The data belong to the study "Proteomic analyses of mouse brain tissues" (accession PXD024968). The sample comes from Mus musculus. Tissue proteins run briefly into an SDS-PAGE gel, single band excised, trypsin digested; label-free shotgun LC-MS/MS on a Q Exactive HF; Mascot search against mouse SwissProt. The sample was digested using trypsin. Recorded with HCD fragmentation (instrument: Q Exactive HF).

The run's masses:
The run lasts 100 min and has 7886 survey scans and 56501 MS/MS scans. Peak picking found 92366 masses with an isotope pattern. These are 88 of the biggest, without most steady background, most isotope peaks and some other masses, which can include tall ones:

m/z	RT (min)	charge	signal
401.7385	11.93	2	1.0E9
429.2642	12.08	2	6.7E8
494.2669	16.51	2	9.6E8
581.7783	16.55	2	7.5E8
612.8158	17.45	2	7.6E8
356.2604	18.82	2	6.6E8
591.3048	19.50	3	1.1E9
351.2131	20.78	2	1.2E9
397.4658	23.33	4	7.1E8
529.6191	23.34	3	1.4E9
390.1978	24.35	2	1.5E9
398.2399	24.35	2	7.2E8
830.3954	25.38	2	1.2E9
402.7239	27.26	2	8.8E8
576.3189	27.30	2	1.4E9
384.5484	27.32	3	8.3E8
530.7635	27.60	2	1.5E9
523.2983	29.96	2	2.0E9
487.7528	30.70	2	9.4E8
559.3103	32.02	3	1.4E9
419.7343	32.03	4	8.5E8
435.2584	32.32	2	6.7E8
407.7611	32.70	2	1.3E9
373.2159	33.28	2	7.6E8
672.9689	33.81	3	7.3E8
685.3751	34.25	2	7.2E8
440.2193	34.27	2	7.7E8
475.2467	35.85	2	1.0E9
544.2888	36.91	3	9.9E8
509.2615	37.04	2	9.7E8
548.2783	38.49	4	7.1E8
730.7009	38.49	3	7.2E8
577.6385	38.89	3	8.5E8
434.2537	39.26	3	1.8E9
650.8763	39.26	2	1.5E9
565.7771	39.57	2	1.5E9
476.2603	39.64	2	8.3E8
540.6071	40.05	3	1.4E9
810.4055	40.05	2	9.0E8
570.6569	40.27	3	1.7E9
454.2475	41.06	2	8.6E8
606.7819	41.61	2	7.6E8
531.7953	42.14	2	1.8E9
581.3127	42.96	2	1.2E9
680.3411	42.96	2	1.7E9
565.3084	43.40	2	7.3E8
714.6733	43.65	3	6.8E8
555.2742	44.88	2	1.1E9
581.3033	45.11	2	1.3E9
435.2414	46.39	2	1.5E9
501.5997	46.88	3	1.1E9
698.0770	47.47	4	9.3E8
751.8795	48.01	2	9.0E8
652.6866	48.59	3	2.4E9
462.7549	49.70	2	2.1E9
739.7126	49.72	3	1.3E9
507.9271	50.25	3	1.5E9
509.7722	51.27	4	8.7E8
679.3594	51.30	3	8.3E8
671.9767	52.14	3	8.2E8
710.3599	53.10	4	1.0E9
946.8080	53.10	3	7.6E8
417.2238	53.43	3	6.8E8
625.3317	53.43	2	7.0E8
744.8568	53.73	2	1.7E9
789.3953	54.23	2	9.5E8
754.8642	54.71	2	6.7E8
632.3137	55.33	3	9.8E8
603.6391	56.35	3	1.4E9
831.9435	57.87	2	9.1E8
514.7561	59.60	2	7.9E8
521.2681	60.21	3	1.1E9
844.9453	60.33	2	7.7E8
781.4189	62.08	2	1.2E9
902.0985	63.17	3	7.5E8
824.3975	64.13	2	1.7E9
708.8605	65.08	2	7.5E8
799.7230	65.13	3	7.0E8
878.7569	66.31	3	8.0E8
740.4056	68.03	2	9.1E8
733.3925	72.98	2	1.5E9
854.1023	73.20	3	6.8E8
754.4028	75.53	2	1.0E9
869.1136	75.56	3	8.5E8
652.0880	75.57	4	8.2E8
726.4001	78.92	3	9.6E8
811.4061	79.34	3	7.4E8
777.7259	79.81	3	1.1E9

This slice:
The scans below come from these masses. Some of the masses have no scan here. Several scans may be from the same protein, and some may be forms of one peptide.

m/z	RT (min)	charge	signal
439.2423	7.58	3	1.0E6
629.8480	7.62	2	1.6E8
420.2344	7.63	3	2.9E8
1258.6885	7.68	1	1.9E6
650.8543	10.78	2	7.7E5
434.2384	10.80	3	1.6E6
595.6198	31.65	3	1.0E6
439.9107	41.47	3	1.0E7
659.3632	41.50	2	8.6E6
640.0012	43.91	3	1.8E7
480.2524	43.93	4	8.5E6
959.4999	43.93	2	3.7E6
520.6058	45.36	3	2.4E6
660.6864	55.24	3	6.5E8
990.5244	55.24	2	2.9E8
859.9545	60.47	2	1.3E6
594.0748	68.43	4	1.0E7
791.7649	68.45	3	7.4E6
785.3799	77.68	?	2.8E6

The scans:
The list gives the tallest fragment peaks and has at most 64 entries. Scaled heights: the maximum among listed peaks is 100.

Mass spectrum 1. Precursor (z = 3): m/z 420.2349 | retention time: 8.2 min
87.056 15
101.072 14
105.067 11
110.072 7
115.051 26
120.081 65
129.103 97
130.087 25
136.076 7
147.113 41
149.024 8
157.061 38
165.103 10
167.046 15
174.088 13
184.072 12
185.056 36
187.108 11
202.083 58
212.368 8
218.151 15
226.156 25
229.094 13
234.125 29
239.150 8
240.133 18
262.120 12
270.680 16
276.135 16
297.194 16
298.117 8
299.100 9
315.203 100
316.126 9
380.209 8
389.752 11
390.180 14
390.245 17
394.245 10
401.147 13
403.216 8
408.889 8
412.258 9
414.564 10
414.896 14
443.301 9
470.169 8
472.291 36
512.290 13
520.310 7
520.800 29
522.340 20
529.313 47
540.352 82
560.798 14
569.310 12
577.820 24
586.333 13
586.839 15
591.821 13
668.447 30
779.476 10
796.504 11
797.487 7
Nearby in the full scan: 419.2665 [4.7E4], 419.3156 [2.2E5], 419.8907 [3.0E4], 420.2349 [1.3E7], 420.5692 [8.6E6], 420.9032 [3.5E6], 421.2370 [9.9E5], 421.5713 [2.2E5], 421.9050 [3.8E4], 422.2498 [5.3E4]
Best candidate: SNNFQKPKPAK, 99%
Source protein: Myosin-4 (Myh4, Q5SX39) (or a close relative)
Annotated peaks:
y1	147.11
y2	218.15
y3	315.20
y4	443.30
y5	540.35
y5^2	270.68
y6	668.45
y7	796.50
y8^2	472.29
y9^2	529.31
y10^2	586.33
b2	202.08
b3	316.13
y1-H2O	129.10
y1-NH3	130.09
y3-H2O	297.19
y7-NH3	779.48
y7-NH3^2	390.25
y9-NH3^2	520.80
y10-NH3^2	577.82
b2-H2O	184.07
b2-NH3	185.06
b3-H2O	298.12
b3-NH3	299.10
a2	174.09
p-NH3^3	414.56
internal-KP	226.16
internal-NN	229.09
internal-NF-CO	234.13
internal-NF	262.12
internal-FQ	276.14
internal-NFQ	390.18
internal-PKPA	394.25
imm(N)	87.06
imm(Q)	101.07
imm(F)	120.08
p-NH3^3 isotope	414.90
y10^2 isotope	586.84

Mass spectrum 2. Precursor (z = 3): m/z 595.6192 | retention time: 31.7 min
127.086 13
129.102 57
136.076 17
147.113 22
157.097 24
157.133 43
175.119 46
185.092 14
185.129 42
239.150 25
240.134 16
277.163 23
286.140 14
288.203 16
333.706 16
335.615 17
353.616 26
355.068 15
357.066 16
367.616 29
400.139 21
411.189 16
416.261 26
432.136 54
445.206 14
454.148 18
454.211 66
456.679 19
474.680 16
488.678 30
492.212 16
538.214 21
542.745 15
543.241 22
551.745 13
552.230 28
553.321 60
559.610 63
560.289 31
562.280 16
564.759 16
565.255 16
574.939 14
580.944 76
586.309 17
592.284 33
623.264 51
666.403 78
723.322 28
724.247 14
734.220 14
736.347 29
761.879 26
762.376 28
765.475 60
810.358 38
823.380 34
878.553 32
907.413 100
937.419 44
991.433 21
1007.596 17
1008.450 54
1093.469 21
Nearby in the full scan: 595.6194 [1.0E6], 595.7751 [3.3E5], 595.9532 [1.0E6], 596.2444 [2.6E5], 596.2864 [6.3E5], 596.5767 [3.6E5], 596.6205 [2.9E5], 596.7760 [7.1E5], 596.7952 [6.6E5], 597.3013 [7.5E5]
Best candidate: TPGAM[+15.9949]EHELVLHQLR plus a calcium ion in place of two protons (+37.947 Da), site not determined, 80% / TP[+15.9949]GAMEHELVLHQLR, carrying a calcium ion in place of two protons (+37.947 Da) at an undetermined site, 10%
Source protein: Myosin-4 (Myh4, Q5SX39) (or a close relative)
Annotated peaks for the first candidate:
y1	175.12
y2	288.20
y3	416.26
y4	553.32
y4^2	277.16
y5	666.40
y5^2	333.71
y6	765.48
y7	878.55
y8	1007.60
b8^2	454.15

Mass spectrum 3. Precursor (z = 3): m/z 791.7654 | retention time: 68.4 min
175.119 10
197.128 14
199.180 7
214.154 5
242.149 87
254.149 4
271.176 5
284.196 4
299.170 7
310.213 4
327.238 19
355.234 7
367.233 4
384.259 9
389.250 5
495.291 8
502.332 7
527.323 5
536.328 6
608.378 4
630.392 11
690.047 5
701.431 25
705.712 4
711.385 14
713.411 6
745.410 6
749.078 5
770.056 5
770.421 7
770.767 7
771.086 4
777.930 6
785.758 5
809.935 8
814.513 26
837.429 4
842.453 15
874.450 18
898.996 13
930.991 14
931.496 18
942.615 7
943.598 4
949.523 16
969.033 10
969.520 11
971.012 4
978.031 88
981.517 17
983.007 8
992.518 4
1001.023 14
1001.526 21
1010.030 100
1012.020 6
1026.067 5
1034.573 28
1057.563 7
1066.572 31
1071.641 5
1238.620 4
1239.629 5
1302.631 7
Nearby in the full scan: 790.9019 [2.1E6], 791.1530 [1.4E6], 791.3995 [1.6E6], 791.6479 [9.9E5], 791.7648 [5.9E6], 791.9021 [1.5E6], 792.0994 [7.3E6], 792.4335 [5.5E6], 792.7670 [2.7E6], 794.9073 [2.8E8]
Best candidate: AGLLGTLEEM[+15.9949]RDEKLAQLITR, 99%
Source protein: Myosin-4 (Myh4, Q5SX39)
Annotated peaks:
y1	175.12
y3	389.25
y4	502.33
y5	630.39
y6	701.43
y7	814.51
y8	942.62
y9	1071.64
y9^2	536.33
y12^2	745.41
y13^2	809.94
y14^2	874.45
y15^2	930.99
y16^2	981.52
y17^2	1010.03
y18^2	1066.57
y18^3	711.39
y19^3	749.08
b3	242.15
b4	355.23
b12	1302.63
y9-H2O^2	527.32
y12-CH4SO^2	713.41
y13-CH4SO^2	777.93
y14-CH4SO^2	842.45
y15-CH4SO^2	899.00
y16-CH4SO^2	949.52
y17-CH4SO^2	978.03
y17-H2O^2	1001.02
y17-NH3^2	1001.53
y18-CH4SO^2	1034.57
y18-H2O^2	1057.56
b6-H2O	495.29
b7-H2O	608.38
a3	214.15
a4	327.24
p-H2O^3	785.76
internal-GLL	284.20
y15^2 isotope	931.50

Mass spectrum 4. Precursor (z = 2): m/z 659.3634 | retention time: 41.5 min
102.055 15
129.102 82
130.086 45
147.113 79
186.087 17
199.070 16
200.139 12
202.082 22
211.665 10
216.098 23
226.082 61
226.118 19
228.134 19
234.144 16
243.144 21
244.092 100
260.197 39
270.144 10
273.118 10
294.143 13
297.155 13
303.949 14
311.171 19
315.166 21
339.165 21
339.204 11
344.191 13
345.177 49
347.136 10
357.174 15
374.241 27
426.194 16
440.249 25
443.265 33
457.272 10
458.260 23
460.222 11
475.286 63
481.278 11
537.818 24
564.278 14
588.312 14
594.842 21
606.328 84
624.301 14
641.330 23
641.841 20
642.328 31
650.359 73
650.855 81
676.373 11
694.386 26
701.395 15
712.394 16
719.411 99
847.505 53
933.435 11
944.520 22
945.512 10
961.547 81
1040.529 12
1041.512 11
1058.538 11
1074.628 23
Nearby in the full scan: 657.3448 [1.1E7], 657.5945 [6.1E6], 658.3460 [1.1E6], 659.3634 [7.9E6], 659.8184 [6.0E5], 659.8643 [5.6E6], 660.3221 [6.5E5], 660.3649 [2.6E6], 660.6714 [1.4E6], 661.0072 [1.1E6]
Best candidate: ENLNKLMTNLK, 99%
Source protein: Myosin-4 (Myh4, Q5SX39) (or a close relative)
Annotated peaks:
y1	147.11
y2	260.20
y3	374.24
y4	475.29
y5	606.33
y6	719.41
y7	847.51
y8	961.55
y8^2	481.28
y9	1074.63
y9^2	537.82
y10^2	594.84
b2	244.09
b3	357.17
b6	712.39
b9	1058.54
y1-H2O	129.10
y1-NH3	130.09
y4-H2O	457.27
y4-NH3	458.26
y5-H2O	588.31
y6-H2O	701.40
y8-NH3	944.52
b2-H2O	226.08
b3-H2O	339.17
b6-H2O	694.39
a1	102.06
a2	216.10
p-H2O^2	650.36
p-NH3^2	650.86
internal-NL-CO	200.14
internal-NL	228.13
internal-NK	243.14
internal-MTN	347.14
internal-LMTN	460.22

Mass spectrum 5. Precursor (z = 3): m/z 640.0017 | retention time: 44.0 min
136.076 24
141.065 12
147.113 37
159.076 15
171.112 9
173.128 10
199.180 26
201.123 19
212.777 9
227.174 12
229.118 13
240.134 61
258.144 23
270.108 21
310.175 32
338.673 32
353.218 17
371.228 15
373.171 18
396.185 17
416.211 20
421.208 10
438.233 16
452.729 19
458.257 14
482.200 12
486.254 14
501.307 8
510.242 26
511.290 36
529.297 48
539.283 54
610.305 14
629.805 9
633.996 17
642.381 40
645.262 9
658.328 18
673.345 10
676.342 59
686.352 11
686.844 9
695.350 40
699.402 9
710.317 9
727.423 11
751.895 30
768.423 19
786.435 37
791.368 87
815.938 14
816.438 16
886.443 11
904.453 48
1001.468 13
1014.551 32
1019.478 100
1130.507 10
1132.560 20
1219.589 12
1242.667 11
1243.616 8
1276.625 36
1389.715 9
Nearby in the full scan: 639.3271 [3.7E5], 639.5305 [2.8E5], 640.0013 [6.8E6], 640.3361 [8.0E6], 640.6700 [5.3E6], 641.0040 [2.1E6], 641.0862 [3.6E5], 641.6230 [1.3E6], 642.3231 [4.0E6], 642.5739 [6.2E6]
Best candidate: ASEKLLGSIDIDHTQYK, 99%
Source protein: Myosin-4 (Myh4, Q5SX39) (or a close relative)
Annotated peaks:
y1	147.11
y2	310.18
y3	438.23
y4	539.28
y5	676.34
y5^2	338.67
y6	791.37
y6^2	396.19
y7	904.45
y7^2	452.73
y8	1019.48
y8^2	510.24
y9	1132.56
y10	1219.59
y10^2	610.31
y11	1276.63
y12	1389.72
y12^2	695.35
y13^2	751.90
y14^2	815.94
b2	159.08
b4	416.21
b5	529.30
b6	642.38
b7	699.40
b8	786.44
b10	1014.55
b12	1242.67
b16^2	886.44
y3-NH3	421.21
y5-H2O	658.33
y8-H2O	1001.47
y11-H2O^2	629.81
y12-H2O^2	686.35
y12-NH3^2	686.84
b2-H2O	141.07
b3-H2O	270.11
b5-H2O	511.29
b8-H2O	768.42
p-H2O^3	634.00
internal-LG	171.11
internal-SI-CO	173.13
internal-LL-CO	199.18
internal-SI	201.12
internal-LL	227.17
internal-ID	229.12
internal-EK-H2O	240.13
internal-EK	258.14
internal-EKL-H2O	353.22
internal-EKL	371.23
internal-GSID	373.17
internal-SEKL	458.26
internal-DHTQ	482.20
imm(Y)	136.08
y14^2 isotope	816.44

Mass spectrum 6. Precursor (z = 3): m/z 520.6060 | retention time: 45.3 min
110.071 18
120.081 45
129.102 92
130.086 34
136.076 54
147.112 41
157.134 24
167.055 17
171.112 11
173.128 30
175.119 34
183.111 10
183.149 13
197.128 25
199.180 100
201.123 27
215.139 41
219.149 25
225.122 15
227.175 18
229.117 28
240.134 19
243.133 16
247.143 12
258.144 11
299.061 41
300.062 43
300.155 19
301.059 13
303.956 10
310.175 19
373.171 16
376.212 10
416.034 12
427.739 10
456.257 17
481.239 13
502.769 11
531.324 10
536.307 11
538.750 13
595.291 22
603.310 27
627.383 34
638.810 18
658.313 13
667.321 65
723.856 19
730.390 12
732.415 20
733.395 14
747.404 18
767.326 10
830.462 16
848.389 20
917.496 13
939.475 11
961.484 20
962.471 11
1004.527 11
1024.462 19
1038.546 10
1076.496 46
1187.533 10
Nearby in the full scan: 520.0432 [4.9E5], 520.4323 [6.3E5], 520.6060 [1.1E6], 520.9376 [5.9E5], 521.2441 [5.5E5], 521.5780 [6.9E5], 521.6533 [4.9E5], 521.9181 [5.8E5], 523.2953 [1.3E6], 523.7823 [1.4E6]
Best candidate: LLGSIDIDH[+57.0215]TQYK, 70% / other, 30%
Source protein: Myosin-4 (Myh4, Q5SX39) (or a close relative), if the peptide is right
Annotated peaks:
y1	147.11
y2	310.18
y6	848.39
y7	961.48
y7^2	481.24
y8	1076.50
y8^2	538.75
y9^2	595.29
y10^2	638.81
y11^2	667.32
y12^2	723.86
b2	227.18
y1-H2O	129.10
y1-NH3	130.09
y11-H2O^2	658.31
a2	199.18
internal-LGS-H2O	240.13
internal-LGS	258.14
internal-GSID	373.17
imm(H)	110.07
imm(Y)	136.08

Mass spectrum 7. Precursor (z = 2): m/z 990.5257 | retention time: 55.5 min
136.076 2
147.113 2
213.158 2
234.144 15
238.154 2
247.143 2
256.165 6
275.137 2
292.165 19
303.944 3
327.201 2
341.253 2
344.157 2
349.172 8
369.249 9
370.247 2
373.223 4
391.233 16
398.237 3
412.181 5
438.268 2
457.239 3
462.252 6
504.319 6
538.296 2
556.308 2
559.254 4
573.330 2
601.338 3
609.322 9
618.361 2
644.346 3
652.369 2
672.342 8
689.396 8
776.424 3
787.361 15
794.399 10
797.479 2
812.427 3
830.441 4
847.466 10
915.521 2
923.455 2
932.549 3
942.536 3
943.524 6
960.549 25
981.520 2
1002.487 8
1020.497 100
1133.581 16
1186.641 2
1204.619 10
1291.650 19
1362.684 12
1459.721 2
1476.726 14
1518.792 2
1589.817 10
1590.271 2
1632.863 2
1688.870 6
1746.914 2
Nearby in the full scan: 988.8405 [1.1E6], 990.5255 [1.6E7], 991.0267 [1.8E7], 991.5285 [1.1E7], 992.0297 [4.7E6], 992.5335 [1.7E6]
Best candidate: YKVLNASAIPEGQFIDSK, 99%
Source protein: Myosin-4 (Myh4, Q5SX39) (or a close relative)
Annotated peaks:
y1	147.11
y2	234.14
y3	349.17
y4	462.25
y5	609.32
y7	794.40
y8	923.46
y9	1020.50
y10	1133.58
y11	1204.62
y12	1291.65
y13	1362.68
y14	1476.73
y15	1589.82
y16	1688.87
b2	292.17
b3	391.23
b4	504.32
b5	618.36
b6	689.40
b7	776.42
b8	847.47
b9	960.55
b11	1186.64
b14	1518.79
b16	1746.91
y9-H2O	1002.49
y14-NH3	1459.72
b2-NH3	275.14
b3-H2O	373.22
b5-NH3	601.34
b8-NH3	830.44
b9-H2O	942.54
b9-NH3	943.52
a9	932.55
p-H2O^2	981.52
internal-VL	213.16
internal-VLN	327.20
internal-KVL	341.25
internal-NASA	344.16
internal-VLNA	398.24
internal-PEGQ	412.18
internal-PEGQF	559.25
imm(Y)	136.08

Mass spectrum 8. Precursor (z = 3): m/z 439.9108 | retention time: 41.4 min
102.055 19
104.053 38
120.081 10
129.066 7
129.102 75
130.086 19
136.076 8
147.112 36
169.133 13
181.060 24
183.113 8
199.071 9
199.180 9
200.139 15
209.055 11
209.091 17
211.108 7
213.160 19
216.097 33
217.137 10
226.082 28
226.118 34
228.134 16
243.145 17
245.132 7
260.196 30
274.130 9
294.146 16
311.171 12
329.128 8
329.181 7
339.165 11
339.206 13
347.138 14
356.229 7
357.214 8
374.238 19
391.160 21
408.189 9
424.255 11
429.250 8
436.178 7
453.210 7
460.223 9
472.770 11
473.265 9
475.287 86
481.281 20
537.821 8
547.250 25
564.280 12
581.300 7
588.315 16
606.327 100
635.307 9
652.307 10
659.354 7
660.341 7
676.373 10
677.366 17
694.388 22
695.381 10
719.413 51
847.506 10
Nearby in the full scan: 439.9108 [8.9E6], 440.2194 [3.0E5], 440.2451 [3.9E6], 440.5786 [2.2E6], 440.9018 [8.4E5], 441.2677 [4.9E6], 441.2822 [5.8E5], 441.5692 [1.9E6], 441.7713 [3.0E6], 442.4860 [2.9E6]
The same neutral mass as scan 4, at another charge and at about the same time. Recurring here: scan 4's y2, y3, y4, y5, y6, y7, y8^2 and y9^2.
Best candidate: ENLNKLMTNLK, 99%
Source protein: Myosin-4 (Myh4, Q5SX39) (or a close relative)
Annotated peaks:
y1	147.11
y2	260.20
y3	374.24
y4	475.29
y5	606.33
y6	719.41
y7	847.51
y7^2	424.26
y8^2	481.28
y9^2	537.82
y1-H2O	129.10
y1-NH3	130.09
y3-H2O	356.23
y3-NH3	357.21
y5-H2O	588.32
y8-NH3^2	472.77
b2-H2O	226.08
b3-H2O	339.17
b4-H2O	453.21
b5-H2O	581.30
b6-H2O	694.39
a1	102.06
a2	216.10
a3	329.18
internal-NL-CO	200.14
internal-LM-CO	217.14
internal-NL	228.13
internal-NK	243.15
internal-LM	245.13
internal-MTN-H2O	329.13
internal-MTN	347.14
internal-LMTN	460.22
imm(M)	104.05

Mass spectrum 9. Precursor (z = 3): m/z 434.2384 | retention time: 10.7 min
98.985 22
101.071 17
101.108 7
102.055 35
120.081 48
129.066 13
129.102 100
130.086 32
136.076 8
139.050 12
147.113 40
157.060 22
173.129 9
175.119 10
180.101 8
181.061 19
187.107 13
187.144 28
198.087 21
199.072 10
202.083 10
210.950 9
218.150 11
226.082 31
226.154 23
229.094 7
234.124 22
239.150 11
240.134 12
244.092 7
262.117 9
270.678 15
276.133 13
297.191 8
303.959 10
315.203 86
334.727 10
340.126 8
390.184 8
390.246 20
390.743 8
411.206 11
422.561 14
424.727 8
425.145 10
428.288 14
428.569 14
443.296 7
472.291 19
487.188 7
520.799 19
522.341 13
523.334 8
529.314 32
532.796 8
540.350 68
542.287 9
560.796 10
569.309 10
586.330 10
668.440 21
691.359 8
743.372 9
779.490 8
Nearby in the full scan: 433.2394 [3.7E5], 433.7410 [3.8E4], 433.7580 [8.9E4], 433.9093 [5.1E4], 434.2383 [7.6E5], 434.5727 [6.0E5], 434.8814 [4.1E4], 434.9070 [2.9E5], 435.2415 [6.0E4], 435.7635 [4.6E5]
Compared with scan 1, the neutral mass is about 42.01 Da heavier. Recurring here: that scan's y3, y4, y5, y5^2, y6, y8^2, y9^2 and y10^2. Shifted by that mass: that scan's b2 to 244.09.
Best candidate: [+42.0106]-SNNFQKPKPAK, 90%
Source protein: Myosin-4 (Myh4, Q5SX39) (or a close relative)
Annotated peaks:
y1	147.11
y2	218.15
y3	315.20
y4	443.30
y5	540.35
y5^2	270.68
y6	668.44
y6^2	334.73
y8^2	472.29
y9^2	529.31
y10^2	586.33
b2	244.09
b9^2	542.29
y1-H2O	129.10
y1-NH3	130.09
y3-H2O	297.19
y7-NH3^2	390.25
y9-NH3^2	520.80
b2-H2O	226.08
b3-H2O	340.13
b4-H2O	487.19
a1	102.06
p-NH3^3	428.57
internal-KP	226.15
internal-NN	229.09
internal-NF-CO	234.12
internal-NF	262.12
internal-FQ	276.13
imm(Q)	101.07
imm(K)	101.11
imm(F)	120.08

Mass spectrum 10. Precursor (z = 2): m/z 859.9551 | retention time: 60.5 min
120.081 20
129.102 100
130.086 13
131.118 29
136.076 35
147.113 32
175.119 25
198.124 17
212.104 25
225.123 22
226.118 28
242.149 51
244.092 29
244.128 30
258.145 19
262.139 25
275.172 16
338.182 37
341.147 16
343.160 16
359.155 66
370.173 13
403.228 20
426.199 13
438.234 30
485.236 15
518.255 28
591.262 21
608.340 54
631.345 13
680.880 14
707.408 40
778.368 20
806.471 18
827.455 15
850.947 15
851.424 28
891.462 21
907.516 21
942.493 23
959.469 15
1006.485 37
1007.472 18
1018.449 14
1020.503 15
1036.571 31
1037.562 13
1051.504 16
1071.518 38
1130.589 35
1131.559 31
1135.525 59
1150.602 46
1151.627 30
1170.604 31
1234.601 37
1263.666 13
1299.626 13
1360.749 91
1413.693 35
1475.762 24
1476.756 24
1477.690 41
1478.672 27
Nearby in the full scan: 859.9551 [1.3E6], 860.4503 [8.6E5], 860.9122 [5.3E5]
Best candidate: N[+0.9840]KDPLNETVVGLYQK, 85% / other, 15%
Source protein: Myosin-4 (Myh4, Q5SX39) (or a close relative)
Annotated peaks:
y1	147.11
y2	275.17
y3	438.23
y5	608.34
y6	707.41
y7	806.47
y8	907.52
y9	1036.57
y10	1150.60
y12	1360.75
y12^2	680.88
y13	1475.76
b2	244.13
b3	359.16
y1-H2O	129.10
y1-NH3	130.09
y2-NH3	258.15
b2-H2O	226.12
b3-H2O	341.15
b12-H2O	1263.67
p-H2O^2	850.95
p-NH3^2	851.42
imm(Y)	136.08
y13 isotope	1476.76

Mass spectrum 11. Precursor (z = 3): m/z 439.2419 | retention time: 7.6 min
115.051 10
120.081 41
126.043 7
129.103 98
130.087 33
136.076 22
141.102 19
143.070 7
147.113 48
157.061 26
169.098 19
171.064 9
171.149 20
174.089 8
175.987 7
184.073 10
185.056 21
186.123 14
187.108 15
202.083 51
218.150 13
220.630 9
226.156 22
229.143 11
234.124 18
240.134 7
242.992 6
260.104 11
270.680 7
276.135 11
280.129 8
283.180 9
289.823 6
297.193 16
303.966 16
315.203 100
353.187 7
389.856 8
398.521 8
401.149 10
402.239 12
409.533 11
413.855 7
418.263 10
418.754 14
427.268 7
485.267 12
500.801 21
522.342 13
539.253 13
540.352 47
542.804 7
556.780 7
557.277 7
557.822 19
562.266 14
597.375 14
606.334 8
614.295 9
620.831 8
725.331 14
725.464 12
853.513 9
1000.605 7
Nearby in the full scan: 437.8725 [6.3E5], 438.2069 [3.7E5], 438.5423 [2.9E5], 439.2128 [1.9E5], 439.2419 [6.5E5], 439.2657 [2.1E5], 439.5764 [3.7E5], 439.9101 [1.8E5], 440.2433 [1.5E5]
Compared with scan 1, this peptide measures about 57.02 Da heavier. The peaks in common include that scan's b2, y1, y2, y3, y5 and y5^2. Moved by the same mass, divided by the ion's charge: scan 1's y6 to 725.46, y8^2 to 500.80, y9^2 to 557.82.
Best candidate: SNNFQK[+57.0215]PKPAK, 90%
Source protein: Myosin-4 (Myh4, Q5SX39) (or a close relative)
Annotated peaks:
y1	147.11
y2	218.15
y3	315.20
y5	540.35
y5^2	270.68
y6	725.46
y7^2	427.27
y8^2	500.80
y9^2	557.82
b2	202.08
y1-H2O	129.10
y1-NH3	130.09
y3-H2O	297.19
y7-NH3^2	418.75
y10-NH3^2	606.33
b2-H2O	184.07
b2-NH3	185.06
a2	174.09
internal-PA-CO	141.10
internal-PA	169.10
internal-PK	226.16
internal-FQ	276.14
imm(F)	120.08

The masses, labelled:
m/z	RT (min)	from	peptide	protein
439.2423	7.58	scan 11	SNNFQK[+57.0215]PKPAK	Myh4 (or a close relative)
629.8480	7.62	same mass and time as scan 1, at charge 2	SNNFQKPKPAK	Myh4 (or a close relative)
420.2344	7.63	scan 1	SNNFQKPKPAK	Myh4 (or a close relative)
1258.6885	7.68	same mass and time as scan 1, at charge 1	SNNFQKPKPAK	Myh4 (or a close relative)
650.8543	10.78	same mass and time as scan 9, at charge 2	[+42.0106]-SNNFQKPKPAK	Myh4 (or a close relative)
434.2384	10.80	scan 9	[+42.0106]-SNNFQKPKPAK	Myh4 (or a close relative)
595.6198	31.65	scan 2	TPGAM[+15.9949]EHELVLHQLR + a calcium ion in place of two protons (+37.947 Da) (site open) (site uncertain)	Myh4 (or a close relative)
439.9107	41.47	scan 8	ENLNKLMTNLK	Myh4 (or a close relative)
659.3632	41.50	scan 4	ENLNKLMTNLK	Myh4 (or a close relative)
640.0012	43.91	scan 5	ASEKLLGSIDIDHTQYK	Myh4 (or a close relative)
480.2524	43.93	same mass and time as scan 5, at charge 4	ASEKLLGSIDIDHTQYK	Myh4 (or a close relative)
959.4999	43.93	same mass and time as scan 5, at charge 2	ASEKLLGSIDIDHTQYK	Myh4 (or a close relative)
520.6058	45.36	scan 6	LLGSIDIDH[+57.0215]TQYK (uncertain)	Myh4 (or a close relative), if the peptide is right
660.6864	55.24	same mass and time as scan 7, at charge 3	YKVLNASAIPEGQFIDSK	Myh4 (or a close relative)
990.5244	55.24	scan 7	YKVLNASAIPEGQFIDSK	Myh4 (or a close relative)
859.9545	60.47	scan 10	N[+0.9840]KDPLNETVVGLYQK	Myh4 (or a close relative)
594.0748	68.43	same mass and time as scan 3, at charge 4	AGLLGTLEEM[+15.9949]RDEKLAQLITR	Myh4
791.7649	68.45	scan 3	AGLLGTLEEM[+15.9949]RDEKLAQLITR	Myh4
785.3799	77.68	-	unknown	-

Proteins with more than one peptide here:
- Scans 1, 2, 3, 4, 5, 7, 8, 9, 10 and 11: 7 peptides of Myosin-4 (Myh4, Q5SX39). These scans cover residues 563-573, 600-614, 657-667, 684-698, 726-743, 745-761 and 771-791 of its 1939 residues. 6 of the peptides could also come from a close relative. Scan 6 may belong here too.